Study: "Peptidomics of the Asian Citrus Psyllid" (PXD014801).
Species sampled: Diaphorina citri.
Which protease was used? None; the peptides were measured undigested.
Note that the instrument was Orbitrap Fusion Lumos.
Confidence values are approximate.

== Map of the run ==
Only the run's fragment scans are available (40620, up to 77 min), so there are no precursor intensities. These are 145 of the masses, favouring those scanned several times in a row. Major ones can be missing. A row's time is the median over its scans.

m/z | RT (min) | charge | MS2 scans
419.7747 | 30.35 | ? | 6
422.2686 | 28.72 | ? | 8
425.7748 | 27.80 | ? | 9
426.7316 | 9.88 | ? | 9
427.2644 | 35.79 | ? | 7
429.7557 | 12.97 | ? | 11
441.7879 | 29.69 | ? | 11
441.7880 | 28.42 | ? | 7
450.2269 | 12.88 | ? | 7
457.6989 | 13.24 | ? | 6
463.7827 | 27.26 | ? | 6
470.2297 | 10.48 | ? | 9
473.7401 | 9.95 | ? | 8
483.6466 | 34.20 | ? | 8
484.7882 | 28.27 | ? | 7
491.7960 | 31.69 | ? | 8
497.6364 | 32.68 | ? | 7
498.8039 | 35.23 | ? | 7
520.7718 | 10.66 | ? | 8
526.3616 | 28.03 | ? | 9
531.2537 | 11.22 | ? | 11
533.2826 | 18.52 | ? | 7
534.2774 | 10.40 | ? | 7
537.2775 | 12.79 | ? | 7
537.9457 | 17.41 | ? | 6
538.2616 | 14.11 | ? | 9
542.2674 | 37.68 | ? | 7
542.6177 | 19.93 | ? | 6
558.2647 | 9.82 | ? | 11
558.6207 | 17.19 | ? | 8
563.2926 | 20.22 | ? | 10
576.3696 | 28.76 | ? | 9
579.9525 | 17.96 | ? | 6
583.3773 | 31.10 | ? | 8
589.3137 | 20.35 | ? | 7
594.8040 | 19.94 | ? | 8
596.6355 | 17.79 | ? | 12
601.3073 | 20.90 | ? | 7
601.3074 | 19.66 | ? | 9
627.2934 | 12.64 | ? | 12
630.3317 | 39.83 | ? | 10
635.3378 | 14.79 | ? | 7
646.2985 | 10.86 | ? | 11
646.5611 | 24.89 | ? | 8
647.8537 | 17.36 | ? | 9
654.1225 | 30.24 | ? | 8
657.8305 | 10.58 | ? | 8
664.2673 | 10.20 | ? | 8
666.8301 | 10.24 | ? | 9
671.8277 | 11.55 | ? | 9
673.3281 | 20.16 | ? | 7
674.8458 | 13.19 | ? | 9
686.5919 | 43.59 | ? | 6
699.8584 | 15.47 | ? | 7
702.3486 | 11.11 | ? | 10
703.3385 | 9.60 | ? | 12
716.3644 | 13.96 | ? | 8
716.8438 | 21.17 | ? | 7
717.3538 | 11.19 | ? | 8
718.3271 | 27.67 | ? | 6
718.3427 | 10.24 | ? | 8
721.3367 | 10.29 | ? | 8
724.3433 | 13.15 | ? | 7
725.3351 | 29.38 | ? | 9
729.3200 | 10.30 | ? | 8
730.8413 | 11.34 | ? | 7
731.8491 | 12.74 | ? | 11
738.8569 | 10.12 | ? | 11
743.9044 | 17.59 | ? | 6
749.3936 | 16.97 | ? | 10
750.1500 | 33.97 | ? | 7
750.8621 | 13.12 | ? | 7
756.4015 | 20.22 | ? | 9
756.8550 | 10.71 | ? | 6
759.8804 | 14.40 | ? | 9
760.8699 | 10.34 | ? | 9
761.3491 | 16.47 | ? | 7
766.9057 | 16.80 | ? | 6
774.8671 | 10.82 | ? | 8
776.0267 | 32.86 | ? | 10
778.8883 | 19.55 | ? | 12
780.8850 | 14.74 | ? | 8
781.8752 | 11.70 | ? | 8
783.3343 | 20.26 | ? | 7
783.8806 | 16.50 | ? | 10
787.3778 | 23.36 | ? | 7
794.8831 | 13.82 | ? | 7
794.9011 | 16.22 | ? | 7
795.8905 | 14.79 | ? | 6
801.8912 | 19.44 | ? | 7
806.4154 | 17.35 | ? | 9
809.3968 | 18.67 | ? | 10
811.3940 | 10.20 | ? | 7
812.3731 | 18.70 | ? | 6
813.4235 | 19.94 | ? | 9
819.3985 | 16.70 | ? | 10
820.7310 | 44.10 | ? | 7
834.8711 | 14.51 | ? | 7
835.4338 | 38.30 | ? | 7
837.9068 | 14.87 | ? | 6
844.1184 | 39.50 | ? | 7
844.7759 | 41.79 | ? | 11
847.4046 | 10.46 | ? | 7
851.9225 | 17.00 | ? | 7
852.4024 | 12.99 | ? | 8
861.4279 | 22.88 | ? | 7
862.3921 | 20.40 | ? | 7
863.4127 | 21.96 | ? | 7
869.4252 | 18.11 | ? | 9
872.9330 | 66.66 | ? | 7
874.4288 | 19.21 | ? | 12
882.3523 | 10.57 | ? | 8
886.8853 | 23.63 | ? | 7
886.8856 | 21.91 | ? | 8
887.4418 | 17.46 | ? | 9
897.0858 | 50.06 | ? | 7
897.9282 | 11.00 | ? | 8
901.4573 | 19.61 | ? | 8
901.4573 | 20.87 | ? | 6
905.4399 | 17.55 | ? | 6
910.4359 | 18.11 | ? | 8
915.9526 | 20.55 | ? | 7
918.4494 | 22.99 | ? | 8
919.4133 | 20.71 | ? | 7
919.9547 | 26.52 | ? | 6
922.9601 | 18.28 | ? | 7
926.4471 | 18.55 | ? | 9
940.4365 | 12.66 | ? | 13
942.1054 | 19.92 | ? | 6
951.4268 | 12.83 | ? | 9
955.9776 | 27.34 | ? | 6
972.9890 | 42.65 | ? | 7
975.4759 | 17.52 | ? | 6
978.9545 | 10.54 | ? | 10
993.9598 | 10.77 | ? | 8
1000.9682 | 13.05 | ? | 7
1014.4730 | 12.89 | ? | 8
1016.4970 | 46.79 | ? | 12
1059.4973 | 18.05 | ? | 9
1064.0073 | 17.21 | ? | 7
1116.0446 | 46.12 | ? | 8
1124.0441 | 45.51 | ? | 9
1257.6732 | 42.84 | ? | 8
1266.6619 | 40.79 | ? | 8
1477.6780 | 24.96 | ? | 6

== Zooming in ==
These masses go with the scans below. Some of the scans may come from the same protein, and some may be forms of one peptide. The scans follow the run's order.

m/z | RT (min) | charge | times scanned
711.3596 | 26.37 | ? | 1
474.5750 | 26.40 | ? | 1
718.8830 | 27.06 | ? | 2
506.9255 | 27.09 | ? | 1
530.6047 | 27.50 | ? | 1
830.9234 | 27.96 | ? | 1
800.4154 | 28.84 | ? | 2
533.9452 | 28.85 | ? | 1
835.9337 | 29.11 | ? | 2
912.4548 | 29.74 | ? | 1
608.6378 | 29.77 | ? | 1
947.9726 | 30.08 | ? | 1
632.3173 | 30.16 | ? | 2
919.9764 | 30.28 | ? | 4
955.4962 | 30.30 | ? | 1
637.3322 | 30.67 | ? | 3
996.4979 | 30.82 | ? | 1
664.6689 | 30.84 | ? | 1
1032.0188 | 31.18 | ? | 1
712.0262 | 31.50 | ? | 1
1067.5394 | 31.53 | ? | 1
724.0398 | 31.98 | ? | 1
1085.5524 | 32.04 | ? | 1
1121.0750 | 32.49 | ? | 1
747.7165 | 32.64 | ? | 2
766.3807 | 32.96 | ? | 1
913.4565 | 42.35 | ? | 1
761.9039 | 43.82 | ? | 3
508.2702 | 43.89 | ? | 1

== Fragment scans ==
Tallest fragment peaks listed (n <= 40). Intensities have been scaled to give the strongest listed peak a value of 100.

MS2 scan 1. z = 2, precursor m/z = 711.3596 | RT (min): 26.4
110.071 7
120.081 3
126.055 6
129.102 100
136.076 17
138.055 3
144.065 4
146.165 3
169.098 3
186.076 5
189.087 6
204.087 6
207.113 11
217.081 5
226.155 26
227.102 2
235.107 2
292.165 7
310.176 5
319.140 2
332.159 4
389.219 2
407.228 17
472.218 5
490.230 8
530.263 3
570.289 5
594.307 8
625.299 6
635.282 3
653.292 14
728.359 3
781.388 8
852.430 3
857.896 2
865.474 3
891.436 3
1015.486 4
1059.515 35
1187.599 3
Possible peptides:
  AYKPAYSAYPKY | almost certain, 99%
From: Cuticle protein 7-like (LOC103507855, A0A1S3CYX2)
Fragment ions:
110.071 7 unassigned
120.081 3 unassigned
126.055 6 unassigned
129.102 100 unassigned
136.076 17 immonium Y
138.055 3 unassigned
144.065 4 unassigned
146.165 3 unassigned
169.098 3 unassigned
186.076 5 unassigned
189.087 6 unassigned
204.087 6 unassigned
207.113 11 a2
217.081 5 unassigned
226.155 26 unassigned
227.102 2 unassigned
235.107 2 b2
292.165 7 y2-H2O
310.176 5 y2
319.140 2 unassigned
332.159 4 int PAY
389.219 2 y3-H2O
407.228 17 y3
472.218 5 unassigned
490.230 8 int PAYSA
530.263 3 y9 2+
570.289 5 y4
594.307 8 y10 2+
625.299 6 unassigned
635.282 3 unassigned
653.292 14 int PAYSAY
728.359 3 y6
781.388 8 b7
852.430 3 b8
857.896 2 unassigned
865.474 3 unassigned
891.436 3 y7
1015.486 4 b9
1059.515 35 y9
1187.599 3 y10

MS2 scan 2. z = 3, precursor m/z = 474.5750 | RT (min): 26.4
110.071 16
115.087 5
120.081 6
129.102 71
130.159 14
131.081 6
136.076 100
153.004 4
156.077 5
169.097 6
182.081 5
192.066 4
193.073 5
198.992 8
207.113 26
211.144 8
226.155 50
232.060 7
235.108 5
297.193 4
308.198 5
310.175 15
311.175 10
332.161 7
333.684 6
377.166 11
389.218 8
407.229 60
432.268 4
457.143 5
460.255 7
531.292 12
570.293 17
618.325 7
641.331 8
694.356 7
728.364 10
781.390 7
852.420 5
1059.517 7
Same neutral mass as scan 1, at another charge and at about the same time. Shared peaks include that scan's b2, b7, b8, y2, y3, y4, y6 and y9.
Possible peptides:
  AYKPAYSAYPKY | almost certain, 99%
From: Cuticle protein 7-like (LOC103507855, A0A1S3CYX2)
Fragment ions:
110.071 16 unassigned
115.087 5 unassigned
120.081 6 unassigned
129.102 71 unassigned
130.159 14 unassigned
131.081 6 unassigned
136.076 100 immonium Y
153.004 4 unassigned
156.077 5 unassigned
169.097 6 int PA
182.081 5 y1
192.066 4 unassigned
193.073 5 unassigned
198.992 8 unassigned
207.113 26 a2
211.144 8 unassigned
226.155 50 int KP
232.060 7 unassigned
235.108 5 b2
297.193 4 int KPA
308.198 5 unassigned
310.175 15 y2
311.175 10 unassigned
332.161 7 int PAY
333.684 6 unassigned
377.166 11 unassigned
389.218 8 y3-H2O
407.229 60 y3
432.268 4 unassigned
457.143 5 unassigned
460.255 7 b4
531.292 12 b5
570.293 17 y4
618.325 7 unassigned
641.331 8 y5
694.356 7 b6
728.364 10 y6
781.390 7 b7
852.420 5 b8
1059.517 7 y9

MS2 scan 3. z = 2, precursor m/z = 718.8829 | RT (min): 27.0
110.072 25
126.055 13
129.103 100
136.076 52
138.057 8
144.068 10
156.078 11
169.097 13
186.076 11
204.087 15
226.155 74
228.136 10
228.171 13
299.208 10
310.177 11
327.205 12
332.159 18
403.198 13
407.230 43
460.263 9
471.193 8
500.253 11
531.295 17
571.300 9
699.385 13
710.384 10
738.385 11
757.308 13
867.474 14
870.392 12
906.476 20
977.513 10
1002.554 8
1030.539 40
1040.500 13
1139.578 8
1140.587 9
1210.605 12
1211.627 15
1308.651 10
Possible peptides:
  KPAYAPAPAYPKY | almost certain, 99%
From: LOW QUALITY PROTEIN: cuticle protein 19.8-like (LOC103504905, A0A3Q0IIW2)
Fragment ions:
110.072 25 unassigned
126.055 13 unassigned
129.103 100 unassigned
136.076 52 immonium Y
138.057 8 unassigned
144.068 10 unassigned
156.078 11 unassigned
169.097 13 int PA
186.076 11 unassigned
204.087 15 unassigned
226.155 74 b2
228.136 10 unassigned
228.171 13 unassigned
299.208 10 unassigned
310.177 11 y2
327.205 12 unassigned
332.159 18 int PAY
403.198 13 int PAYA
407.230 43 y3
460.263 9 b4
471.193 8 unassigned
500.253 11 int PAYAP
531.295 17 b5
571.300 9 unassigned
699.385 13 b7
710.384 10 unassigned
738.385 11 y6
757.308 13 unassigned
867.474 14 b9
870.392 12 unassigned
906.476 20 y8
977.513 10 y9
1002.554 8 unassigned
1030.539 40 b10
1040.500 13 unassigned
1139.578 8 unassigned
1140.587 9 y10
1210.605 12 unassigned
1211.627 15 y11
1308.651 10 y12

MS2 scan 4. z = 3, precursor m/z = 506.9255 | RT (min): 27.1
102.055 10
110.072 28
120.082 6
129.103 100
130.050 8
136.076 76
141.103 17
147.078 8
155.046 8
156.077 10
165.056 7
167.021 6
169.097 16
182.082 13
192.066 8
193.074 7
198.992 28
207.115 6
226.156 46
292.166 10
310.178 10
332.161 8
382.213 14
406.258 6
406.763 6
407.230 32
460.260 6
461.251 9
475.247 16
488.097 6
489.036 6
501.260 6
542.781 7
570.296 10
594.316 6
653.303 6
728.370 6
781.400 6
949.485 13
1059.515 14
Relative to scan 1, this peptide measures about 97.05 Da heavier. Shared peaks include scan 1's y2, y3, y4, y6, y9 and y10 2+. Moved by the same mass: scan 1's b2 to 332.161 (b3 here), b8 to 949.485 (b9 here).
Possible peptides:
  PAYKPAYSAYPKY | almost certain, 99%
From: Cuticle protein 7-like (LOC103507855, A0A1S3CYX2)
Fragment ions:
102.055 10 unassigned
110.072 28 unassigned
120.082 6 unassigned
129.103 100 unassigned
130.050 8 unassigned
136.076 76 immonium Y
141.103 17 a2
147.078 8 y2-NH3 2+
155.046 8 unassigned
156.077 10 unassigned
165.056 7 unassigned
167.021 6 unassigned
169.097 16 b2
182.082 13 y1
192.066 8 unassigned
193.074 7 unassigned
198.992 28 unassigned
207.115 6 unassigned
226.156 46 int KP
292.166 10 y2-H2O
310.178 10 y2
332.161 8 b3
382.213 14 unassigned
406.258 6 unassigned
406.763 6 unassigned
407.230 32 y3
460.260 6 b4
461.251 9 unassigned
475.247 16 b9 2+
488.097 6 unassigned
489.036 6 unassigned
501.260 6 precursor-NH3 3+
542.781 7 unassigned
570.296 10 y4
594.316 6 y10 2+
653.303 6 unassigned
728.370 6 y6
781.400 6 unassigned
949.485 13 b9
1059.515 14 y9

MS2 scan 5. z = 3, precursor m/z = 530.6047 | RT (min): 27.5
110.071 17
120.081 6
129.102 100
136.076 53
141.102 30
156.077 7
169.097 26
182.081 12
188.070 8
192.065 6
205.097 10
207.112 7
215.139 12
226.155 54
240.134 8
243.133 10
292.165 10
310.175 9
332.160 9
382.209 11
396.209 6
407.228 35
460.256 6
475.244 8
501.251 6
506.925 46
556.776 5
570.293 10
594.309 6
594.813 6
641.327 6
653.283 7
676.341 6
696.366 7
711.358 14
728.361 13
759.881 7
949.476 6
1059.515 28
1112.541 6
Against scan 4, the neutral mass is about 71.04 Da heavier. Shared peaks include that scan's y1, y2, y3, y4, y6, y9 and y10 2+. Shifted by that mass: that scan's b2 to 240.134 (b3 here).
Possible peptides:
  APAYKPAYSAYPKY | almost certain, 99%
From: Cuticle protein 7-like (LOC103507855, A0A1S3CYX2)
Fragment ions:
110.071 17 unassigned
120.081 6 unassigned
129.102 100 unassigned
136.076 53 immonium Y
141.102 30 a2
156.077 7 unassigned
169.097 26 b2
182.081 12 y1
188.070 8 unassigned
192.065 6 unassigned
205.097 10 unassigned
207.112 7 unassigned
215.139 12 unassigned
226.155 54 int KP
240.134 8 b3
243.133 10 unassigned
292.165 10 y2-H2O
310.175 9 y2
332.160 9 int PAY
382.209 11 unassigned
396.209 6 unassigned
407.228 35 y3
460.256 6 int PAYK
475.244 8 b9 2+
501.251 6 unassigned
506.925 46 y13 3+
556.776 5 unassigned
570.293 10 y4
594.309 6 y10 2+
594.813 6 y10 2+ isotope
641.327 6 y5
653.283 7 unassigned
676.341 6 unassigned
696.366 7 unassigned
711.358 14 y12 2+
728.361 13 y6
759.881 7 y13 2+
949.476 6 b9
1059.515 28 y9
1112.541 6 unassigned

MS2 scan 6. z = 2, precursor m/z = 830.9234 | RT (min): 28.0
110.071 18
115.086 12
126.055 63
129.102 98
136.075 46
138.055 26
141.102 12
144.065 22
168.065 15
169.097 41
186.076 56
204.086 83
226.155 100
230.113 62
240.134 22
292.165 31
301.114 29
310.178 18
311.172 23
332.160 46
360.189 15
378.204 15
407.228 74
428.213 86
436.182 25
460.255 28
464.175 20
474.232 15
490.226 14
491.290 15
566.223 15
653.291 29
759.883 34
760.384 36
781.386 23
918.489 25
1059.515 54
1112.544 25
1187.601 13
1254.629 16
Compared with scan 5, the neutral mass is about 71.04 Da heavier. Recurring here: that scan's y2, y3, y9 and y13 2+. Shifted by that mass: scan 5's b2 to 240.134 (b3 here), b3 to 311.172 (b4 here).
Possible peptides:
  AAPAYKPAYSAYPKY | almost certain, 99%
From: Cuticle protein 7-like (LOC103507855, A0A1S3CYX2)
Fragment ions:
110.071 18 unassigned
115.086 12 a2
126.055 63 unassigned
129.102 98 unassigned
136.075 46 immonium Y
138.055 26 unassigned
141.102 12 unassigned
144.065 22 unassigned
168.065 15 unassigned
169.097 41 unassigned
186.076 56 unassigned
204.086 83 unassigned
226.155 100 unassigned
230.113 62 unassigned
240.134 22 b3
292.165 31 y2-H2O
301.114 29 unassigned
310.178 18 y2
311.172 23 b4
332.160 46 int PAY
360.189 15 unassigned
378.204 15 unassigned
407.228 74 y3
428.213 86 unassigned
436.182 25 unassigned
460.255 28 int PAYK
464.175 20 unassigned
474.232 15 b5
490.226 14 int PAYSA
491.290 15 unassigned
566.223 15 unassigned
653.291 29 int PAYSAY
759.883 34 y13 2+
760.384 36 y13 2+ isotope
781.386 23 unassigned
918.489 25 unassigned
1059.515 54 y9
1112.544 25 unassigned
1187.601 13 y10
1254.629 16 b12

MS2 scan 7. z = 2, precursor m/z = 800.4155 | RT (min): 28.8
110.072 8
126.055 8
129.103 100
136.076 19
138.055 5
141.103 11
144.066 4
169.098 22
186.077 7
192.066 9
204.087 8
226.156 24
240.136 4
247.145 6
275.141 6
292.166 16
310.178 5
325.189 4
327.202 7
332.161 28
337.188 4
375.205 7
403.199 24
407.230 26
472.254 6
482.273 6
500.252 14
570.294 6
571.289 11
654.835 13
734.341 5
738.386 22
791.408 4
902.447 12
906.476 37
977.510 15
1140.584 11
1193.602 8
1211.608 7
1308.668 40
Against scan 3, this peptide measures about 163.07 Da heavier. Recurring here: that scan's y2, y3, y6, y8, y9, y10, y11 and y12. Shifted by that mass: scan 3's b10 to 1193.602 (b11 here).
Possible peptides:
  YKPAYAPAPAYPKY | almost certain, 99%
From: LOW QUALITY PROTEIN: cuticle protein 19.8-like (LOC103504905, A0A3Q0IIW2)
Fragment ions:
110.072 8 unassigned
126.055 8 unassigned
129.103 100 unassigned
136.076 19 immonium Y
138.055 5 unassigned
141.103 11 int PA-CO
144.066 4 unassigned
169.098 22 int PA
186.077 7 unassigned
192.066 9 unassigned
204.087 8 unassigned
226.156 24 int KP
240.136 4 int APA
247.145 6 unassigned
275.141 6 b2-NH3
292.166 16 b2
310.178 5 y2
325.189 4 unassigned
327.202 7 unassigned
332.161 28 int PAY
337.188 4 int APAP
375.205 7 unassigned
403.199 24 int PAYA
407.230 26 y3
472.254 6 unassigned
482.273 6 unassigned
500.252 14 int PAYAP
570.294 6 y4
571.289 11 int PAYAPA
654.835 13 y12 2+
734.341 5 unassigned
738.386 22 y6
791.408 4 b7
902.447 12 unassigned
906.476 37 y8
977.510 15 y9
1140.584 11 y10
1193.602 8 b11
1211.608 7 y11
1308.668 40 y12

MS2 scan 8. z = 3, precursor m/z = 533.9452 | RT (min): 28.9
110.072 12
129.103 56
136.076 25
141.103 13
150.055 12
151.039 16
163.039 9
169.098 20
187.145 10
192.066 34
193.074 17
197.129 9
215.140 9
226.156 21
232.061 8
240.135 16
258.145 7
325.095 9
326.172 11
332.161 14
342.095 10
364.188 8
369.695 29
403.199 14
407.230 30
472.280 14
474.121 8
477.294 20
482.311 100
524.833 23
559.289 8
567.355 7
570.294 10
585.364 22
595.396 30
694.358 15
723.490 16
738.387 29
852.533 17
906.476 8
Same neutral mass as scan 7, in a different charge state and at about the same time. The peaks in common include that scan's y3, y4, y6 and y8.
Possible peptides:
  YKPAYAPAPAYPKY | highly likely, 90%
From: LOW QUALITY PROTEIN: cuticle protein 19.8-like (LOC103504905, A0A3Q0IIW2)
Fragment ions:
110.072 12 unassigned
129.103 56 unassigned
136.076 25 immonium Y
141.103 13 unassigned
150.055 12 unassigned
151.039 16 unassigned
163.039 9 unassigned
169.098 20 unassigned
187.145 10 unassigned
192.066 34 unassigned
193.074 17 unassigned
197.129 9 unassigned
215.140 9 unassigned
226.156 21 unassigned
232.061 8 unassigned
240.135 16 unassigned
258.145 7 unassigned
325.095 9 unassigned
326.172 11 unassigned
332.161 14 unassigned
342.095 10 unassigned
364.188 8 unassigned
369.695 29 y6 2+
403.199 14 unassigned
407.230 30 y3
472.280 14 unassigned
474.121 8 unassigned
477.294 20 unassigned
482.311 100 unassigned
524.833 23 unassigned
559.289 8 unassigned
567.355 7 unassigned
570.294 10 y4
585.364 22 unassigned
595.396 30 unassigned
694.358 15 b6
723.490 16 unassigned
738.387 29 y6
852.533 17 unassigned
906.476 8 y8

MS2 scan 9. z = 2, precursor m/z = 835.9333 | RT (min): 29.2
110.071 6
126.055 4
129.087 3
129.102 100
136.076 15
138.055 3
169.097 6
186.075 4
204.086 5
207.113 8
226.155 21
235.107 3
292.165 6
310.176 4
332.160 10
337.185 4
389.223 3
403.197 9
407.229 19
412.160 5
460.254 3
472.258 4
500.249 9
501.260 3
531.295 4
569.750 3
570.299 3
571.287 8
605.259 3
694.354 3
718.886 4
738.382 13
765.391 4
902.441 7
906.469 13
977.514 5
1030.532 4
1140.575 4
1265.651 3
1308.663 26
Compared with scan 7, the neutral mass is about 71.04 Da heavier. The peaks in common include scan 7's y2, y3, y4, y6, y8, y9, y10 and y12.
Possible peptides:
  AYKPAYAPAPAYPKY | almost certain, 99%
From: LOW QUALITY PROTEIN: cuticle protein 19.8-like (LOC103504905, A0A3Q0IIW2)
Fragment ions:
110.071 6 unassigned
126.055 4 unassigned
129.087 3 unassigned
129.102 100 unassigned
136.076 15 immonium Y
138.055 3 unassigned
169.097 6 unassigned
186.075 4 unassigned
204.086 5 unassigned
207.113 8 a2
226.155 21 unassigned
235.107 3 b2
292.165 6 y2-H2O
310.176 4 y2
332.160 10 int PAY
337.185 4 int APAP
389.223 3 unassigned
403.197 9 int PAYA
407.229 19 y3
412.160 5 unassigned
460.254 3 b4
472.258 4 unassigned
500.249 9 int PAYAP
501.260 3 unassigned
531.295 4 b5
569.750 3 unassigned
570.299 3 y4
571.287 8 int PAYAPA
605.259 3 unassigned
694.354 3 b6
718.886 4 y13 2+
738.382 13 y6
765.391 4 b7
902.441 7 unassigned
906.469 13 y8
977.514 5 y9
1030.532 4 b10
1140.575 4 y10
1265.651 3 unassigned
1308.663 26 y12

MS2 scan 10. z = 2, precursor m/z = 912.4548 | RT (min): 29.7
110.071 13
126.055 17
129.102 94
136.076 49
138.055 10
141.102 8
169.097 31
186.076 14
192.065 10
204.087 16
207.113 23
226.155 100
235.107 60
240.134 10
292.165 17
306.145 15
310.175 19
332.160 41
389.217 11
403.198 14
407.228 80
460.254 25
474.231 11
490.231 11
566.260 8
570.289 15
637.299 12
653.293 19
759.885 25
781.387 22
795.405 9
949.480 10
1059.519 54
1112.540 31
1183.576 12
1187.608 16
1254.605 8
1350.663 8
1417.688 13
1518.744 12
Compared with scan 6, the neutral mass is about 163.06 Da heavier. The peaks in common include scan 6's y2, y3, y9, y10 and y13 2+. Shifted by that mass: scan 6's b3 to 403.198 (b4 here), b4 to 474.231 (b5 here), b5 to 637.299 (b6 here), b12 to 1417.688 (b13 here).
Possible peptides:
  YAAPAYKPAYSAYPKY | almost certain, 99%
From: Cuticle protein 7-like (LOC103507855, A0A1S3CYX2)
Fragment ions:
110.071 13 unassigned
126.055 17 unassigned
129.102 94 unassigned
136.076 49 immonium Y
138.055 10 unassigned
141.102 8 int AP-CO
169.097 31 int AP
186.076 14 unassigned
192.065 10 unassigned
204.087 16 unassigned
207.113 23 a2
226.155 100 int KP
235.107 60 b2
240.134 10 int AAP
292.165 17 y2-H2O
306.145 15 b3
310.175 19 y2
332.160 41 int PAY
389.217 11 y3-H2O
403.198 14 b4
407.228 80 y3
460.254 25 int PAYK
474.231 11 b5
490.231 11 int PAYSA
566.260 8 unassigned
570.289 15 y4
637.299 12 b6
653.293 19 int PAYSAY
759.885 25 y13 2+
781.387 22 unassigned
795.405 9 y14 2+
949.480 10 unassigned
1059.519 54 y9
1112.540 31 unassigned
1183.576 12 b11
1187.608 16 y10
1254.605 8 b12
1350.663 8 y11
1417.688 13 b13
1518.744 12 y13

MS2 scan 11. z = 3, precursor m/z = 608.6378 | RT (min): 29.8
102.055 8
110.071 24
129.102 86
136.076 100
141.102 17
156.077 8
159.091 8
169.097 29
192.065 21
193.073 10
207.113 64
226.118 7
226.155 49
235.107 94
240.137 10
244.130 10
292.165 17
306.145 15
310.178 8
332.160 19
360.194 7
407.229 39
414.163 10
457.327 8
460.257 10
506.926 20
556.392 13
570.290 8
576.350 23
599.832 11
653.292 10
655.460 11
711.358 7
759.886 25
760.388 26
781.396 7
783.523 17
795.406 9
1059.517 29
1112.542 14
The same neutral mass as scan 10, in a different charge state and at about the same time. Recurring here: that scan's b2, b3, y2, y3, y4, y9, y13 2+ and y14 2+.
Possible peptides:
  YAAPAYKPAYSAYPKY | highly likely, 90%
From: Cuticle protein 7-like (LOC103507855, A0A1S3CYX2)
Fragment ions:
102.055 8 unassigned
110.071 24 unassigned
129.102 86 unassigned
136.076 100 immonium Y
141.102 17 int AP-CO
156.077 8 unassigned
159.091 8 unassigned
169.097 29 int AP
192.065 21 unassigned
193.073 10 unassigned
207.113 64 a2
226.118 7 unassigned
226.155 49 int KP
235.107 94 b2
240.137 10 unassigned
244.130 10 unassigned
292.165 17 y2-H2O
306.145 15 b3
310.178 8 y2
332.160 19 int PAY
360.194 7 unassigned
407.229 39 y3
414.163 10 unassigned
457.327 8 unassigned
460.257 10 int PAYK
506.926 20 y13 3+
556.392 13 unassigned
570.290 8 y4
576.350 23 unassigned
599.832 11 unassigned
653.292 10 int PAYSAY
655.460 11 unassigned
711.358 7 y12 2+
759.886 25 y13 2+
760.388 26 y13 2+ isotope
781.396 7 unassigned
783.523 17 unassigned
795.406 9 y14 2+
1059.517 29 y9
1112.542 14 unassigned

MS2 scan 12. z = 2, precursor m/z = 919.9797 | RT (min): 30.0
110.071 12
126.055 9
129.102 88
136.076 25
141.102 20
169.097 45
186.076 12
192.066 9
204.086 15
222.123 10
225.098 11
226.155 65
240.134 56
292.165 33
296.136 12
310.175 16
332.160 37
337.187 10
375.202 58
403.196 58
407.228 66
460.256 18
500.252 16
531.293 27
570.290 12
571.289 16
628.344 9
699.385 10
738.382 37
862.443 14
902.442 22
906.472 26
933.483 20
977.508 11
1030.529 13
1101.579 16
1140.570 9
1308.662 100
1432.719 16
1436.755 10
Compared with scan 9, this peptide measures about 168.09 Da heavier. Shared peaks include that scan's y2, y3, y4, y6, y8, y9, y10 and y12. Moved by the same mass: scan 9's b2 to 403.196 (b4 here), b4 to 628.344 (b6 here), b5 to 699.385 (b7 here), b6 to 862.443 (b8 here), b7 to 933.483 (b9 here).
Possible peptides:
  APAYKPAYAPAPAYPKY | almost certain, 99%
From: LOW QUALITY PROTEIN: cuticle protein 19.8-like (LOC103504905, A0A3Q0IIW2)
Fragment ions:
110.071 12 unassigned
126.055 9 unassigned
129.102 88 unassigned
136.076 25 immonium Y
141.102 20 a2
169.097 45 b2
186.076 12 unassigned
192.066 9 unassigned
204.086 15 unassigned
222.123 10 b3-H2O
225.098 11 unassigned
226.155 65 int KP
240.134 56 b3
292.165 33 y2-H2O
296.136 12 unassigned
310.175 16 y2
332.160 37 int PAY
337.187 10 int APAP
375.202 58 a4
403.196 58 b4
407.228 66 y3
460.256 18 int PAYK
500.252 16 int PAYAP
531.293 27 b5
570.290 12 y4
571.289 16 int PAYAPA
628.344 9 b6
699.385 10 b7
738.382 37 y6
862.443 14 b8
902.442 22 unassigned
906.472 26 y8
933.483 20 b9
977.508 11 y9
1030.529 13 b10
1101.579 16 b11
1140.570 9 y10
1308.662 100 y12
1432.719 16 b14
1436.755 10 y13

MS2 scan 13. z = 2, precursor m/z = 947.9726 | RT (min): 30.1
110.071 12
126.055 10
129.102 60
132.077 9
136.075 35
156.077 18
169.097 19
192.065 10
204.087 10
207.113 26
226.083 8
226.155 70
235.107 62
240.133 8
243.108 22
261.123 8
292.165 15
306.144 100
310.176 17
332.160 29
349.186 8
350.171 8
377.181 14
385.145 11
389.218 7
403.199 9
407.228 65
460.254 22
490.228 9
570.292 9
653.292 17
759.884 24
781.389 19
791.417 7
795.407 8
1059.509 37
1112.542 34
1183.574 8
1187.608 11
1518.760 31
Relative to scan 10, the neutral mass is about 71.04 Da heavier. The peaks in common include that scan's y2, y3, y4, y9, y10, y13, y13 2+ and y14 2+. Moved by the same mass: that scan's b2 to 306.144 (b3 here), b3 to 377.181 (b4 here).
Possible peptides:
  AYAAPAYKPAYSAYPKY | almost certain, 99%
From: Cuticle protein 7-like (LOC103507855, A0A1S3CYX2)
Fragment ions:
110.071 12 unassigned
126.055 10 unassigned
129.102 60 unassigned
132.077 9 unassigned
136.075 35 immonium Y
156.077 18 unassigned
169.097 19 int AP
192.065 10 unassigned
204.087 10 unassigned
207.113 26 a2
226.083 8 unassigned
226.155 70 int KP
235.107 62 b2
240.133 8 int AAP
243.108 22 unassigned
261.123 8 int YP
292.165 15 y2-H2O
306.144 100 b3
310.176 17 y2
332.160 29 int PAY
349.186 8 a4
350.171 8 unassigned
377.181 14 b4
385.145 11 unassigned
389.218 7 y3-H2O
403.199 9 int YAAP
407.228 65 y3
460.254 22 int PAYK
490.228 9 int PAYSA
570.292 9 y4
653.292 17 int PAYSAY
759.884 24 y13 2+
781.389 19 unassigned
791.417 7 unassigned
795.407 8 y14 2+
1059.509 37 y9
1112.542 34 unassigned
1183.574 8 unassigned
1187.608 11 y10
1518.760 31 y13

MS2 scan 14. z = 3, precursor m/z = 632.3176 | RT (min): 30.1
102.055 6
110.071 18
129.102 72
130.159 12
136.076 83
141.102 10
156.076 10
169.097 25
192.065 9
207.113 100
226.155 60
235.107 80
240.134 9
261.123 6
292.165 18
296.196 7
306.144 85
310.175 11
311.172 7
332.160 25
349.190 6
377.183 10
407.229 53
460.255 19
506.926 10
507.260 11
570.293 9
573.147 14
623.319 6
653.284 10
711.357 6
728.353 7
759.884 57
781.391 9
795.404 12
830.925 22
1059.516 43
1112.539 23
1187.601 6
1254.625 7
Same neutral mass as scan 13, at another charge and at about the same time. The peaks in common include scan 13's b4, y2, y3, y4, y9, y10, y13 2+ and y14 2+.
Possible peptides:
  AYAAPAYKPAYSAYPKY | almost certain, 99%
From: Cuticle protein 7-like (LOC103507855, A0A1S3CYX2)
Fragment ions:
102.055 6 unassigned
110.071 18 unassigned
129.102 72 unassigned
130.159 12 unassigned
136.076 83 immonium Y
141.102 10 int AP-CO
156.076 10 unassigned
169.097 25 int AP
192.065 9 unassigned
207.113 100 a2
226.155 60 int KP
235.107 80 b2
240.134 9 int AAP
261.123 6 int YP
292.165 18 y2-H2O
296.196 7 unassigned
306.144 85 b3
310.175 11 y2
311.172 7 int AAPA
332.160 25 int PAY
349.190 6 unassigned
377.183 10 b4
407.229 53 y3
460.255 19 int PAYK
506.926 10 unassigned
507.260 11 unassigned
570.293 9 y4
573.147 14 unassigned
623.319 6 unassigned
653.284 10 unassigned
711.357 6 y12 2+
728.353 7 y6
759.884 57 y13 2+
781.391 9 unassigned
795.404 12 y14 2+
830.925 22 y15 2+
1059.516 43 y9
1112.539 23 unassigned
1187.601 6 y10
1254.625 7 b12

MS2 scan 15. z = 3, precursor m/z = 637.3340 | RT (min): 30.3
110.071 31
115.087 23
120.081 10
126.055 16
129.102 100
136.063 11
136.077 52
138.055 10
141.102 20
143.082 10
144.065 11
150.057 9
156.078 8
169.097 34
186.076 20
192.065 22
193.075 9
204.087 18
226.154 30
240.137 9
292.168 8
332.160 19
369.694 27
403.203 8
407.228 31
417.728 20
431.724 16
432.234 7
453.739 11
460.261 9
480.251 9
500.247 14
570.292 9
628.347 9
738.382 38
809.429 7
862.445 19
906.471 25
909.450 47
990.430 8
Compared with scan 12, this peptide measures about 71.04 Da heavier. Shared peaks include scan 12's y3, y4, y6 and y8. Shifted by that mass: that scan's b2 to 240.137 (b3 here).
Possible peptides:
  AAPAYKPAYAPAPAYPKY | highly likely, 90%
From: LOW QUALITY PROTEIN: cuticle protein 19.8-like (LOC103504905, A0A3Q0IIW2)
Fragment ions:
110.071 31 unassigned
115.087 23 a2
120.081 10 unassigned
126.055 16 unassigned
129.102 100 unassigned
136.063 11 unassigned
136.077 52 immonium Y
138.055 10 unassigned
141.102 20 unassigned
143.082 10 b2
144.065 11 unassigned
150.057 9 unassigned
156.078 8 unassigned
169.097 34 unassigned
186.076 20 unassigned
192.065 22 unassigned
193.075 9 unassigned
204.087 18 unassigned
226.154 30 unassigned
240.137 9 b3
292.168 8 y2-H2O
332.160 19 int PAY
369.694 27 y6 2+
403.203 8 unassigned
407.228 31 y3
417.728 20 unassigned
431.724 16 unassigned
432.234 7 unassigned
453.739 11 y8 2+
460.261 9 unassigned
480.251 9 unassigned
500.247 14 int PAYAP
570.292 9 y4
628.347 9 int PAYKPA
738.382 38 y6
809.429 7 unassigned
862.445 19 unassigned
906.471 25 y8
909.450 47 unassigned
990.430 8 unassigned

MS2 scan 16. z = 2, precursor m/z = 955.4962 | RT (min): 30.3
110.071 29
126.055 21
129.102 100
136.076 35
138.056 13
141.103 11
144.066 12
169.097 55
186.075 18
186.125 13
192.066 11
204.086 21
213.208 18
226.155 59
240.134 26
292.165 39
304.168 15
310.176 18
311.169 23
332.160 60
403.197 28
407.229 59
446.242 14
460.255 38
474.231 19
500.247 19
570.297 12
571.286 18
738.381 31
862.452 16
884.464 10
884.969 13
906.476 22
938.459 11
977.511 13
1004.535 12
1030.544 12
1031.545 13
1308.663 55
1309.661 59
Same neutral mass as scan 15, at another charge and at about the same time. The peaks in common include that scan's b3, y3, y4, y6 and y8.
Possible peptides:
  AAPAYKPAYAPAPAYPKY | almost certain, 99%
From: LOW QUALITY PROTEIN: cuticle protein 19.8-like (LOC103504905, A0A3Q0IIW2)
Fragment ions:
110.071 29 unassigned
126.055 21 unassigned
129.102 100 unassigned
136.076 35 immonium Y
138.056 13 unassigned
141.103 11 unassigned
144.066 12 unassigned
169.097 55 unassigned
186.075 18 unassigned
186.125 13 unassigned
192.066 11 unassigned
204.086 21 unassigned
213.208 18 unassigned
226.155 59 unassigned
240.134 26 b3
292.165 39 y2-H2O
304.168 15 unassigned
310.176 18 y2
311.169 23 b4
332.160 60 int PAY
403.197 28 int APAY
407.229 59 y3
446.242 14 a5
460.255 38 int PAYK
474.231 19 b5
500.247 19 unassigned
570.297 12 y4
571.286 18 int PAYAPA
738.381 31 y6
862.452 16 unassigned
884.464 10 y16 2+
884.969 13 y16 2+ isotope
906.476 22 y8
938.459 11 unassigned
977.511 13 y9
1004.535 12 b10
1030.544 12 unassigned
1031.545 13 unassigned
1308.663 55 y12
1309.661 59 y12 isotope

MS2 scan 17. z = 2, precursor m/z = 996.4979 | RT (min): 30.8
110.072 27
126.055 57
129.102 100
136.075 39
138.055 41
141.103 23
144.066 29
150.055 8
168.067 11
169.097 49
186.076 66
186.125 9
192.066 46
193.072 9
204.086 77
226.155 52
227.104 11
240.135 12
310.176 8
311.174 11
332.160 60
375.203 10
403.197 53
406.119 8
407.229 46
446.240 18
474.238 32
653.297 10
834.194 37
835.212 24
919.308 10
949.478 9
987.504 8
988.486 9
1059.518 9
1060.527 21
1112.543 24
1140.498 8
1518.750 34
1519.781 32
Against scan 14, this peptide measures about 97.05 Da heavier. The peaks in common include scan 14's y2, y3 and y9. Moved by the same mass: that scan's b2 to 332.160 (b3 here), b3 to 403.197 (b4 here), b4 to 474.238 (b5 here).
Possible peptides:
  PAYAAPAYKPAYSAYPKY | highly likely, 90%
From: Cuticle protein 7-like (LOC103507855, A0A1S3CYX2)
Fragment ions:
110.072 27 unassigned
126.055 57 unassigned
129.102 100 unassigned
136.075 39 immonium Y
138.055 41 unassigned
141.103 23 a2
144.066 29 unassigned
150.055 8 unassigned
168.067 11 unassigned
169.097 49 b2
186.076 66 unassigned
186.125 9 unassigned
192.066 46 unassigned
193.072 9 unassigned
204.086 77 unassigned
226.155 52 unassigned
227.104 11 unassigned
240.135 12 int AAP
310.176 8 y2
311.174 11 int AAPA
332.160 60 b3
375.203 10 a4
403.197 53 b4
406.119 8 unassigned
407.229 46 y3
446.240 18 a5
474.238 32 b5
653.297 10 int PAYSAY
834.194 37 unassigned
835.212 24 unassigned
919.308 10 unassigned
949.478 9 unassigned
987.504 8 precursor-H2O 2+
988.486 9 unassigned
1059.518 9 y9
1060.527 21 unassigned
1112.543 24 unassigned
1140.498 8 unassigned
1518.750 34 y13
1519.781 32 unassigned

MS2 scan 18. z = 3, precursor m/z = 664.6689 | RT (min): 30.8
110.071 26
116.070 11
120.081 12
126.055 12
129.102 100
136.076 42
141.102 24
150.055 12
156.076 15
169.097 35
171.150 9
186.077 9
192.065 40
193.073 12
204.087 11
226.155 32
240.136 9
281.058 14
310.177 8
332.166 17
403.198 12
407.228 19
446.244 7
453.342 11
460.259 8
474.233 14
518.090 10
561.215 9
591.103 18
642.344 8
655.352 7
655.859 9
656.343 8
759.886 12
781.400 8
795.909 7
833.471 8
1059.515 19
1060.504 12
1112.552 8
Same neutral mass as scan 17, at another charge and at about the same time. Recurring here: scan 17's b2, b3, b4, b5, y2, y3 and y9.
Possible peptides:
  PAYAAPAYKPAYSAYPKY | highly likely, 90%
From: Cuticle protein 7-like (LOC103507855, A0A1S3CYX2)
Fragment ions:
110.071 26 unassigned
116.070 11 unassigned
120.081 12 unassigned
126.055 12 unassigned
129.102 100 unassigned
136.076 42 immonium Y
141.102 24 a2
150.055 12 unassigned
156.076 15 unassigned
169.097 35 b2
171.150 9 unassigned
186.077 9 unassigned
192.065 40 unassigned
193.073 12 unassigned
204.087 11 unassigned
226.155 32 unassigned
240.136 9 int AAP
281.058 14 unassigned
310.177 8 y2
332.166 17 b3
403.198 12 b4
407.228 19 y3
446.244 7 unassigned
453.342 11 unassigned
460.259 8 int PAYK
474.233 14 b5
518.090 10 unassigned
561.215 9 unassigned
591.103 18 unassigned
642.344 8 unassigned
655.352 7 unassigned
655.859 9 unassigned
656.343 8 unassigned
759.886 12 y13 2+
781.400 8 unassigned
795.909 7 unassigned
833.471 8 unassigned
1059.515 19 y9
1060.504 12 unassigned
1112.552 8 unassigned

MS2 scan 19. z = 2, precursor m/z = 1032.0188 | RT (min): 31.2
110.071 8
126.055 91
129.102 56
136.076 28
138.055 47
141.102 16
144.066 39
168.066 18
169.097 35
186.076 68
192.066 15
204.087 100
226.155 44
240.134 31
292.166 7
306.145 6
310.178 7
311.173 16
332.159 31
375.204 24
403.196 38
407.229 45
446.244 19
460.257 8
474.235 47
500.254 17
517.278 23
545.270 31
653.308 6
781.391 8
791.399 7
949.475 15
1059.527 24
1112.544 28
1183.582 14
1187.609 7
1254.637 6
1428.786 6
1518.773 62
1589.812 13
Compared with scan 18, this peptide measures about 71.04 Da heavier. Recurring here: that scan's y2, y3 and y9. Shifted by that mass: that scan's b2 to 240.134 (b3 here), b3 to 403.196 (b4 here), b4 to 474.235 (b5 here), b5 to 545.270 (b6 here).
Possible peptides:
  APAYAAPAYKPAYSAYPKY | almost certain, 99%
From: Cuticle protein 7-like (LOC103507855, A0A1S3CYX2)
Fragment ions:
110.071 8 unassigned
126.055 91 unassigned
129.102 56 unassigned
136.076 28 immonium Y
138.055 47 unassigned
141.102 16 a2
144.066 39 unassigned
168.066 18 unassigned
169.097 35 b2
186.076 68 unassigned
192.066 15 unassigned
204.087 100 unassigned
226.155 44 unassigned
240.134 31 b3
292.166 7 y2-H2O
306.145 6 int AYA
310.178 7 y2
311.173 16 int AAPA
332.159 31 int PAY
375.204 24 a4
403.196 38 b4
407.229 45 y3
446.244 19 unassigned
460.257 8 int PAYK
474.235 47 b5
500.254 17 unassigned
517.278 23 a6
545.270 31 b6
653.308 6 unassigned
781.391 8 unassigned
791.399 7 unassigned
949.475 15 unassigned
1059.527 24 y9
1112.544 28 unassigned
1183.582 14 unassigned
1187.609 7 y10
1254.637 6 unassigned
1428.786 6 unassigned
1518.773 62 y13
1589.812 13 y14

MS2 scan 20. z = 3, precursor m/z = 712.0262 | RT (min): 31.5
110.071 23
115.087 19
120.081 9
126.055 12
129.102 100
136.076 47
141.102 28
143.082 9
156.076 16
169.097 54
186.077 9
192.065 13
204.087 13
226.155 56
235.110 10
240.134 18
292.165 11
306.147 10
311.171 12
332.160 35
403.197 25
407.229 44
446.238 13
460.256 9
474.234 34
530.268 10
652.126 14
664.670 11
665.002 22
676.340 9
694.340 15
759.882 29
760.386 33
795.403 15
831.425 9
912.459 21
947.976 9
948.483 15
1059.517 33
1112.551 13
Compared with scan 19, the neutral mass is about 71.03 Da heavier. Shared peaks include scan 19's y3 and y9. Shifted by that mass: scan 19's b2 to 240.134 (b3 here), b3 to 311.171 (b4 here), b4 to 474.234 (b5 here).
Possible peptides:
  AAPAYAAPAYKPAYSAYPKY | highly likely, 90%
From: Cuticle protein 7-like (LOC103507855, A0A1S3CYX2)
Fragment ions:
110.071 23 unassigned
115.087 19 a2
120.081 9 unassigned
126.055 12 unassigned
129.102 100 unassigned
136.076 47 immonium Y
141.102 28 unassigned
143.082 9 b2
156.076 16 unassigned
169.097 54 unassigned
186.077 9 unassigned
192.065 13 unassigned
204.087 13 unassigned
226.155 56 unassigned
235.110 10 unassigned
240.134 18 b3
292.165 11 y2-H2O
306.147 10 int AYA
311.171 12 b4
332.160 35 int PAY
403.197 25 int APAY
407.229 44 y3
446.238 13 a5
460.256 9 int PAYK
474.234 34 b5
530.268 10 y9 2+
652.126 14 unassigned
664.670 11 y18 3+
665.002 22 y18 3+ isotope
676.340 9 unassigned
694.340 15 unassigned
759.882 29 y13 2+
760.386 33 y13 2+ isotope
795.403 15 y14 2+
831.425 9 unassigned
912.459 21 y16 2+
947.976 9 y17 2+
948.483 15 y17 2+ isotope
1059.517 33 y9
1112.551 13 unassigned

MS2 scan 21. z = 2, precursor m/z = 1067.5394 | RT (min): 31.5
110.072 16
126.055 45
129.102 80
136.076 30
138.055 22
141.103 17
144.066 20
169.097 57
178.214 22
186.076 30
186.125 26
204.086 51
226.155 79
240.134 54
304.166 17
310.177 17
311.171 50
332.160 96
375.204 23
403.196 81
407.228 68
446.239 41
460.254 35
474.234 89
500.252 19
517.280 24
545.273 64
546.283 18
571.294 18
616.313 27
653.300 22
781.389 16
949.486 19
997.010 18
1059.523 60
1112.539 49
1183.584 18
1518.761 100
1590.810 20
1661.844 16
Same neutral mass as scan 20, at another charge and at about the same time. Shared peaks include scan 20's b3, b4, b5, y3 and y9.
Possible peptides:
  AAPAYAAPAYKPAYSAYPKY | highly likely, 90%
From: Cuticle protein 7-like (LOC103507855, A0A1S3CYX2)
Fragment ions:
110.072 16 unassigned
126.055 45 unassigned
129.102 80 unassigned
136.076 30 immonium Y
138.055 22 unassigned
141.103 17 unassigned
144.066 20 unassigned
169.097 57 unassigned
178.214 22 unassigned
186.076 30 unassigned
186.125 26 unassigned
204.086 51 unassigned
226.155 79 unassigned
240.134 54 b3
304.166 17 unassigned
310.177 17 y2
311.171 50 b4
332.160 96 int PAY
375.204 23 unassigned
403.196 81 int APAY
407.228 68 y3
446.239 41 a5
460.254 35 int PAYK
474.234 89 b5
500.252 19 unassigned
517.280 24 a6
545.273 64 b6
546.283 18 unassigned
571.294 18 unassigned
616.313 27 b7
653.300 22 unassigned
781.389 16 unassigned
949.486 19 unassigned
997.010 18 unassigned
1059.523 60 y9
1112.539 49 unassigned
1183.584 18 unassigned
1518.761 100 y13
1590.810 20 unassigned
1661.844 16 unassigned

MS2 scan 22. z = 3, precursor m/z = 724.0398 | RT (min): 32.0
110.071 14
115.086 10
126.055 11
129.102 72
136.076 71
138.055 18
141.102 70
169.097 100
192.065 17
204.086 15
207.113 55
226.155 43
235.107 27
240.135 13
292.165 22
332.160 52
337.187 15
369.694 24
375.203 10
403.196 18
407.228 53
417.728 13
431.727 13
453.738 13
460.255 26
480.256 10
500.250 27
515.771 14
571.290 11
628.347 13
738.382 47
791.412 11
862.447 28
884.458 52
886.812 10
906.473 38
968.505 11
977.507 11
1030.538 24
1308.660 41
Compared with scan 15, this peptide measures about 260.12 Da heavier. Shared peaks include scan 15's y3, y6, y6 2+, y8 and y8 2+. Moved by the same mass: scan 15's b2 to 403.196 (b4 here), b3 to 500.250 (b5 here).
Possible peptides:
  YPAAPAYKPAYAPAPAYPKY | almost certain, 98%
From: LOW QUALITY PROTEIN: cuticle protein 19.8-like (LOC103504905, A0A3Q0IIW2)
Fragment ions:
110.071 14 unassigned
115.086 10 unassigned
126.055 11 unassigned
129.102 72 unassigned
136.076 71 immonium Y
138.055 18 unassigned
141.102 70 int PA-CO
169.097 100 int PA
192.065 17 unassigned
204.086 15 unassigned
207.113 55 int AY-CO
226.155 43 int KP
235.107 27 int AY
240.135 13 int PAA
292.165 22 y2-H2O
332.160 52 b3
337.187 15 int PAAP
369.694 24 y6 2+
375.203 10 a4
403.196 18 b4
407.228 53 y3
417.728 13 unassigned
431.727 13 b8 2+
453.738 13 y8 2+
460.255 26 int PAYK
480.256 10 b9 2+
500.250 27 b5
515.771 14 b10 2+
571.290 11 b6
628.347 13 int PAYKPA
738.382 47 y6
791.412 11 unassigned
862.447 28 b8
884.458 52 y16 2+
886.812 10 unassigned
906.473 38 y8
968.505 11 unassigned
977.507 11 y9
1030.538 24 b10
1308.660 41 y12

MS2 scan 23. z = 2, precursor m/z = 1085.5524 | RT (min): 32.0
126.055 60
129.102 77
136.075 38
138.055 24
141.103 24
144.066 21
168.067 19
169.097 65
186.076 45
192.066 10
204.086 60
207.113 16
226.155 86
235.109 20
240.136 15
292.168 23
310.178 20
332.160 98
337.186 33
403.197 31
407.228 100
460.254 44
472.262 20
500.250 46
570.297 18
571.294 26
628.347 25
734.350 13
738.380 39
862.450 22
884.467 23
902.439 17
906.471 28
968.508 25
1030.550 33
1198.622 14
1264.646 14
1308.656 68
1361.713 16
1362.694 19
The same neutral mass as scan 22, in a different charge state and at about the same time. The peaks in common include scan 22's b6, b8, b10, y3, y6, y8, y12 and y16 2+.
Possible peptides:
  YPAAPAYKPAYAPAPAYPKY | highly likely, 95%
From: LOW QUALITY PROTEIN: cuticle protein 19.8-like (LOC103504905, A0A3Q0IIW2)
Fragment ions:
126.055 60 unassigned
129.102 77 unassigned
136.075 38 immonium Y
138.055 24 unassigned
141.103 24 int PA-CO
144.066 21 unassigned
168.067 19 unassigned
169.097 65 int PA
186.076 45 unassigned
192.066 10 unassigned
204.086 60 unassigned
207.113 16 int AY-CO
226.155 86 int KP
235.109 20 int AY
240.136 15 int PAA
292.168 23 y2-H2O
310.178 20 y2
332.160 98 b3
337.186 33 int PAAP
403.197 31 b4
407.228 100 y3
460.254 44 int PAYK
472.262 20 unassigned
500.250 46 b5
570.297 18 y4
571.294 26 b6
628.347 25 int PAYKPA
734.350 13 b7
738.380 39 y6
862.450 22 b8
884.467 23 y16 2+
902.439 17 unassigned
906.471 28 y8
968.508 25 unassigned
1030.550 33 b10
1198.622 14 unassigned
1264.646 14 b12
1308.656 68 y12
1361.713 16 b13
1362.694 19 unassigned

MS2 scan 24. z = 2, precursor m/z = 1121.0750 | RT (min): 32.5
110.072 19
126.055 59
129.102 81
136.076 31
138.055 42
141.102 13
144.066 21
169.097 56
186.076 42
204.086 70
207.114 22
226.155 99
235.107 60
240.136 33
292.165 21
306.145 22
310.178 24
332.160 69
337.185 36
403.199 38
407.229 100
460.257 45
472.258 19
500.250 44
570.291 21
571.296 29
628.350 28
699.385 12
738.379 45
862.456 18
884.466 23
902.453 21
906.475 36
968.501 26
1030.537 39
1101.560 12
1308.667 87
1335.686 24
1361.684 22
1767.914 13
Against scan 22, the neutral mass is about 71.04 Da heavier. The peaks in common include scan 22's y3, y6, y8, y12 and y16 2+. Shifted by that mass: that scan's b3 to 403.199 (b4 here), b5 to 571.296 (b6 here), b10 to 1101.560 (b11 here).
Possible peptides:
  AYPAAPAYKPAYAPAPAYPKY | almost certain, 99%
From: LOW QUALITY PROTEIN: cuticle protein 19.8-like (LOC103504905, A0A3Q0IIW2)
Fragment ions:
110.072 19 unassigned
126.055 59 unassigned
129.102 81 unassigned
136.076 31 immonium Y
138.055 42 unassigned
141.102 13 int PA-CO
144.066 21 unassigned
169.097 56 int PA
186.076 42 unassigned
204.086 70 unassigned
207.114 22 a2
226.155 99 int KP
235.107 60 b2
240.136 33 int PAA
292.165 21 y2-H2O
306.145 22 int AYA
310.178 24 y2
332.160 69 b3
337.185 36 int PAAP
403.199 38 b4
407.229 100 y3
460.257 45 int PAYK
472.258 19 unassigned
500.250 44 int PAYAP
570.291 21 y4
571.296 29 b6
628.350 28 int PAYKPA
699.385 12 unassigned
738.379 45 y6
862.456 18 unassigned
884.466 23 y16 2+
902.453 21 unassigned
906.475 36 y8
968.501 26 unassigned
1030.537 39 b10
1101.560 12 b11
1308.667 87 y12
1335.686 24 b13
1361.684 22 unassigned
1767.914 13 y16

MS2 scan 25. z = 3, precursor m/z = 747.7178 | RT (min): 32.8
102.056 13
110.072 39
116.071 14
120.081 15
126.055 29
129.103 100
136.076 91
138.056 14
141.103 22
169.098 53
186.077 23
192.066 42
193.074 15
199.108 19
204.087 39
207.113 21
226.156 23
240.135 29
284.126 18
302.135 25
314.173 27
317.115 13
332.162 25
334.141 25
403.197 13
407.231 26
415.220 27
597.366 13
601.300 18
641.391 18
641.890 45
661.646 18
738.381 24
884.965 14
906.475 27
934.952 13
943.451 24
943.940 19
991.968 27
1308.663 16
The same neutral mass as scan 24, in a different charge state and at about the same time. The peaks in common include scan 24's b3, b4, y3, y6, y8 and y12.
Possible peptides:
  AYPAAPAYKPAYAPAPAYPKY | highly likely, 90%
From: LOW QUALITY PROTEIN: cuticle protein 19.8-like (LOC103504905, A0A3Q0IIW2)
Fragment ions:
102.056 13 unassigned
110.072 39 unassigned
116.071 14 unassigned
120.081 15 unassigned
126.055 29 unassigned
129.103 100 unassigned
136.076 91 immonium Y
138.056 14 unassigned
141.103 22 unassigned
169.098 53 unassigned
186.077 23 unassigned
192.066 42 unassigned
193.074 15 unassigned
199.108 19 unassigned
204.087 39 unassigned
207.113 21 a2
226.156 23 unassigned
240.135 29 int PAA
284.126 18 unassigned
302.135 25 unassigned
314.173 27 unassigned
317.115 13 unassigned
332.162 25 b3
334.141 25 unassigned
403.197 13 b4
407.231 26 y3
415.220 27 unassigned
597.366 13 unassigned
601.300 18 unassigned
641.391 18 unassigned
641.890 45 unassigned
661.646 18 unassigned
738.381 24 y6
884.965 14 unassigned
906.475 27 y8
934.952 13 unassigned
943.451 24 unassigned
943.940 19 unassigned
991.968 27 unassigned
1308.663 16 y12

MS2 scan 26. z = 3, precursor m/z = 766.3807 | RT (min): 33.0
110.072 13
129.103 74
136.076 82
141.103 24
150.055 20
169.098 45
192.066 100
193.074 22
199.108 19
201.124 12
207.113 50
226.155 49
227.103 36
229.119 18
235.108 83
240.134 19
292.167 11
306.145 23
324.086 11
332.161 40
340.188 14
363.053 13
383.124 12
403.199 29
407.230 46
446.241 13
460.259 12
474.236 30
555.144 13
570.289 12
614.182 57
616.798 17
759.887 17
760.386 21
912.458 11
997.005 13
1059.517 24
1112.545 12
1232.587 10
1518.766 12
Against scan 21, the neutral mass is about 163.06 Da heavier. The peaks in common include scan 21's y3, y9 and y13. Moved by the same mass: scan 21's b3 to 403.199 (b4 here), b4 to 474.236 (b5 here).
Possible peptides:
  YAAPAYAAPAYKPAYSAYPKY | highly likely, 90%
From: Cuticle protein 7-like (LOC103507855, A0A1S3CYX2)
Fragment ions:
110.072 13 unassigned
129.103 74 unassigned
136.076 82 immonium Y
141.103 24 unassigned
150.055 20 unassigned
169.098 45 unassigned
192.066 100 unassigned
193.074 22 unassigned
199.108 19 unassigned
201.124 12 unassigned
207.113 50 a2
226.155 49 unassigned
227.103 36 unassigned
229.119 18 unassigned
235.108 83 b2
240.134 19 int AAP
292.167 11 y2-H2O
306.145 23 b3
324.086 11 unassigned
332.161 40 int PAY
340.188 14 unassigned
363.053 13 unassigned
383.124 12 unassigned
403.199 29 b4
407.230 46 y3
446.241 13 a5
460.259 12 int PAYK
474.236 30 b5
555.144 13 unassigned
570.289 12 y4
614.182 57 unassigned
616.798 17 unassigned
759.887 17 y13 2+
760.386 21 precursor-H2O 3+
912.458 11 y16 2+
997.005 13 unassigned
1059.517 24 y9
1112.545 12 unassigned
1232.587 10 unassigned
1518.766 12 y13

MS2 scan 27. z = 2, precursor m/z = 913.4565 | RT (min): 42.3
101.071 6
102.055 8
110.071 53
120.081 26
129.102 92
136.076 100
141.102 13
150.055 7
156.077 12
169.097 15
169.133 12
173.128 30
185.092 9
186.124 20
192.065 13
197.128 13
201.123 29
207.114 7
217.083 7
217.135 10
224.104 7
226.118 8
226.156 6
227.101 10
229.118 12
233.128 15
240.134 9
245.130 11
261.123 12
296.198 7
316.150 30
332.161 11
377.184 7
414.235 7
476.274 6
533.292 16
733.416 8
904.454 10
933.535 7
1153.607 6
Possible peptides:
  SLDLDEGYSLTVGKLDT | highly likely, 90%
From: Beta-hexosaminidase (LOC103505152, A0A3Q0IJ84)
Fragment ions:
101.071 6 unassigned
102.055 8 y1-H2O
110.071 53 unassigned
120.081 26 unassigned
129.102 92 unassigned
136.076 100 immonium Y
141.102 13 unassigned
150.055 7 unassigned
156.077 12 unassigned
169.097 15 unassigned
169.133 12 unassigned
173.128 30 a2
185.092 9 unassigned
186.124 20 unassigned
192.065 13 unassigned
197.128 13 unassigned
201.123 29 b2
207.114 7 unassigned
217.083 7 y2-H2O
217.135 10 unassigned
224.104 7 unassigned
226.118 8 unassigned
226.156 6 unassigned
227.101 10 unassigned
229.118 12 unassigned
233.128 15 unassigned
240.134 9 unassigned
245.130 11 unassigned
261.123 12 unassigned
296.198 7 unassigned
316.150 30 b3
332.161 11 unassigned
377.184 7 unassigned
414.235 7 int GKLD
476.274 6 y4
533.292 16 y5
733.416 8 y7
904.454 10 precursor-H2O 2+
933.535 7 y9
1153.607 6 y11

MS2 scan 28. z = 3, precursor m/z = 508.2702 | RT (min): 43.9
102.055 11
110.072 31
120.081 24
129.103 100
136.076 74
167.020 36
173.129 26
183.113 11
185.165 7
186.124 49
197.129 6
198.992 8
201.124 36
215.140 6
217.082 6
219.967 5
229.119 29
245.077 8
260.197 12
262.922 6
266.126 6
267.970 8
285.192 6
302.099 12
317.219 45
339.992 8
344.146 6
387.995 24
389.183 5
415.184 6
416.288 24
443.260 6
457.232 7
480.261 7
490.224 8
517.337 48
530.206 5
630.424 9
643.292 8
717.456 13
Possible peptides:
  LDLDEGYSLTVGKL | almost certain, 99%
From: Beta-hexosaminidase (LOC103505152, A0A3Q0IJ84)
Fragment ions:
102.055 11 immonium E
110.072 31 unassigned
120.081 24 unassigned
129.103 100 unassigned
136.076 74 immonium Y
167.020 36 unassigned
173.129 26 unassigned
183.113 11 unassigned
185.165 7 unassigned
186.124 49 int GK
197.129 6 int LT-H2O
198.992 8 unassigned
201.124 36 a2
215.140 6 int LT
217.082 6 int DE-CO
219.967 5 unassigned
229.119 29 b2
245.077 8 int DE
260.197 12 y2
262.922 6 unassigned
266.126 6 unassigned
267.970 8 unassigned
285.192 6 int VGK
302.099 12 int DEG
317.219 45 y3
339.992 8 unassigned
344.146 6 int DLD
387.995 24 unassigned
389.183 5 unassigned
415.184 6 int LDEG
416.288 24 y4
443.260 6 unassigned
457.232 7 b4
480.261 7 unassigned
490.224 8 unassigned
517.337 48 y5
530.206 5 unassigned
630.424 9 y6
643.292 8 b6
717.456 13 y7

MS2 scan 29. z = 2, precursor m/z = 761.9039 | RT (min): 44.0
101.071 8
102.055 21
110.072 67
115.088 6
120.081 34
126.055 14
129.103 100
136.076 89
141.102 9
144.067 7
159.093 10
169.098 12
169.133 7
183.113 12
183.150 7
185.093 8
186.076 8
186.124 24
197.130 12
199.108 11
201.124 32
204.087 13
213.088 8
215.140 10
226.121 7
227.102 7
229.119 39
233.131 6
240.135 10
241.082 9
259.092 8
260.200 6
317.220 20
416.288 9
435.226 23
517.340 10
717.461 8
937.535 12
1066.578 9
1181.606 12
The same neutral mass as scan 28, in a different charge state and at about the same time. Recurring here: scan 28's b2, y2, y3, y4, y5 and y7.
Possible peptides:
  LDLDEGYSLTVGKL | almost certain, 99%
From: Beta-hexosaminidase (LOC103505152, A0A3Q0IJ84)
Fragment ions:
101.071 8 unassigned
102.055 21 immonium E
110.072 67 unassigned
115.088 6 unassigned
120.081 34 unassigned
126.055 14 unassigned
129.103 100 unassigned
136.076 89 immonium Y
141.102 9 unassigned
144.067 7 unassigned
159.093 10 unassigned
169.098 12 unassigned
169.133 7 unassigned
183.113 12 unassigned
183.150 7 unassigned
185.093 8 unassigned
186.076 8 unassigned
186.124 24 unassigned
197.130 12 unassigned
199.108 11 unassigned
201.124 32 a2
204.087 13 unassigned
213.088 8 unassigned
215.140 10 unassigned
226.121 7 unassigned
227.102 7 unassigned
229.119 39 b2
233.131 6 unassigned
240.135 10 unassigned
241.082 9 unassigned
259.092 8 unassigned
260.200 6 y2
317.220 20 y3
416.288 9 y4
435.226 23 unassigned
517.340 10 y5
717.461 8 y7
937.535 12 y9
1066.578 9 y10
1181.606 12 y11

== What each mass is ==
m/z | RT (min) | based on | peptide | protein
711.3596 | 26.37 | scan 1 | AYKPAYSAYPKY | Cuticle protein 7-like (A0A1S3CYX2)
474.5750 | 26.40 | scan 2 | AYKPAYSAYPKY | Cuticle protein 7-like (A0A1S3CYX2)
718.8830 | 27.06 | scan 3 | KPAYAPAPAYPKY | LOW QUALITY PROTEIN: cuticle protein 19.8-like (A0A3Q0IIW2)
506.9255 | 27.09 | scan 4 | PAYKPAYSAYPKY | Cuticle protein 7-like (A0A1S3CYX2)
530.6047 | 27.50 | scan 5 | APAYKPAYSAYPKY | Cuticle protein 7-like (A0A1S3CYX2)
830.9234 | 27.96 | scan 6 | AAPAYKPAYSAYPKY | Cuticle protein 7-like (A0A1S3CYX2)
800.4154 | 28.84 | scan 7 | YKPAYAPAPAYPKY | LOW QUALITY PROTEIN: cuticle protein 19.8-like (A0A3Q0IIW2)
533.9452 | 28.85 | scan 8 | YKPAYAPAPAYPKY | LOW QUALITY PROTEIN: cuticle protein 19.8-like (A0A3Q0IIW2)
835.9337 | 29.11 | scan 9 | AYKPAYAPAPAYPKY | LOW QUALITY PROTEIN: cuticle protein 19.8-like (A0A3Q0IIW2)
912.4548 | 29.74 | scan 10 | YAAPAYKPAYSAYPKY | Cuticle protein 7-like (A0A1S3CYX2)
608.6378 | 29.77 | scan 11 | YAAPAYKPAYSAYPKY | Cuticle protein 7-like (A0A1S3CYX2)
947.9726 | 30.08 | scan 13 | AYAAPAYKPAYSAYPKY | Cuticle protein 7-like (A0A1S3CYX2)
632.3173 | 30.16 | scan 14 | AYAAPAYKPAYSAYPKY | Cuticle protein 7-like (A0A1S3CYX2)
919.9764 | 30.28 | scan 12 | APAYKPAYAPAPAYPKY | LOW QUALITY PROTEIN: cuticle protein 19.8-like (A0A3Q0IIW2)
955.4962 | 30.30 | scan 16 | AAPAYKPAYAPAPAYPKY | LOW QUALITY PROTEIN: cuticle protein 19.8-like (A0A3Q0IIW2)
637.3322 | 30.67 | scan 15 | AAPAYKPAYAPAPAYPKY | LOW QUALITY PROTEIN: cuticle protein 19.8-like (A0A3Q0IIW2)
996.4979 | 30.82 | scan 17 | PAYAAPAYKPAYSAYPKY | Cuticle protein 7-like (A0A1S3CYX2)
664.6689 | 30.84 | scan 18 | PAYAAPAYKPAYSAYPKY | Cuticle protein 7-like (A0A1S3CYX2)
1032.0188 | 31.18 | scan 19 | APAYAAPAYKPAYSAYPKY | Cuticle protein 7-like (A0A1S3CYX2)
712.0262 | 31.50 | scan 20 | AAPAYAAPAYKPAYSAYPKY | Cuticle protein 7-like (A0A1S3CYX2)
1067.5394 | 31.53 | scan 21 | AAPAYAAPAYKPAYSAYPKY | Cuticle protein 7-like (A0A1S3CYX2)
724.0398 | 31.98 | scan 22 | YPAAPAYKPAYAPAPAYPKY | LOW QUALITY PROTEIN: cuticle protein 19.8-like (A0A3Q0IIW2)
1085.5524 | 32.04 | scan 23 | YPAAPAYKPAYAPAPAYPKY | LOW QUALITY PROTEIN: cuticle protein 19.8-like (A0A3Q0IIW2)
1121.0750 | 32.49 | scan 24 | AYPAAPAYKPAYAPAPAYPKY | LOW QUALITY PROTEIN: cuticle protein 19.8-like (A0A3Q0IIW2)
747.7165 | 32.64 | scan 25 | AYPAAPAYKPAYAPAPAYPKY | LOW QUALITY PROTEIN: cuticle protein 19.8-like (A0A3Q0IIW2)
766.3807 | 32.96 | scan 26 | YAAPAYAAPAYKPAYSAYPKY | Cuticle protein 7-like (A0A1S3CYX2)
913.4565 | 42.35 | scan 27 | SLDLDEGYSLTVGKLDT | Beta-hexosaminidase (A0A3Q0IJ84)
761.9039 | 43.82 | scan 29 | LDLDEGYSLTVGKL | Beta-hexosaminidase (A0A3Q0IJ84)
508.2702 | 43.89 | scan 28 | LDLDEGYSLTVGKL | Beta-hexosaminidase (A0A3Q0IJ84)

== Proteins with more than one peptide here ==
- Scans 1, 2, 4, 5, 6, 10, 11, 13, 14, 17, 18, 19, 20, 21 and 26: 10 peptides of Cuticle protein 7-like (LOC103507855, A0A1S3CYX2). These scans cover residues 119-139 of its 139 residues.
- Scans 3, 7, 8, 9, 12, 15, 16, 22, 23, 24 and 25: 7 peptides of LOW QUALITY PROTEIN: cuticle protein 19.8-like (LOC103504905, A0A3Q0IIW2). These scans cover residues 296-316 of its 333 residues.
- Scans 27, 28 and 29: 2 peptides of Beta-hexosaminidase (LOC103505152, A0A3Q0IJ84). These scans cover residues 84-100 of its 603 residues.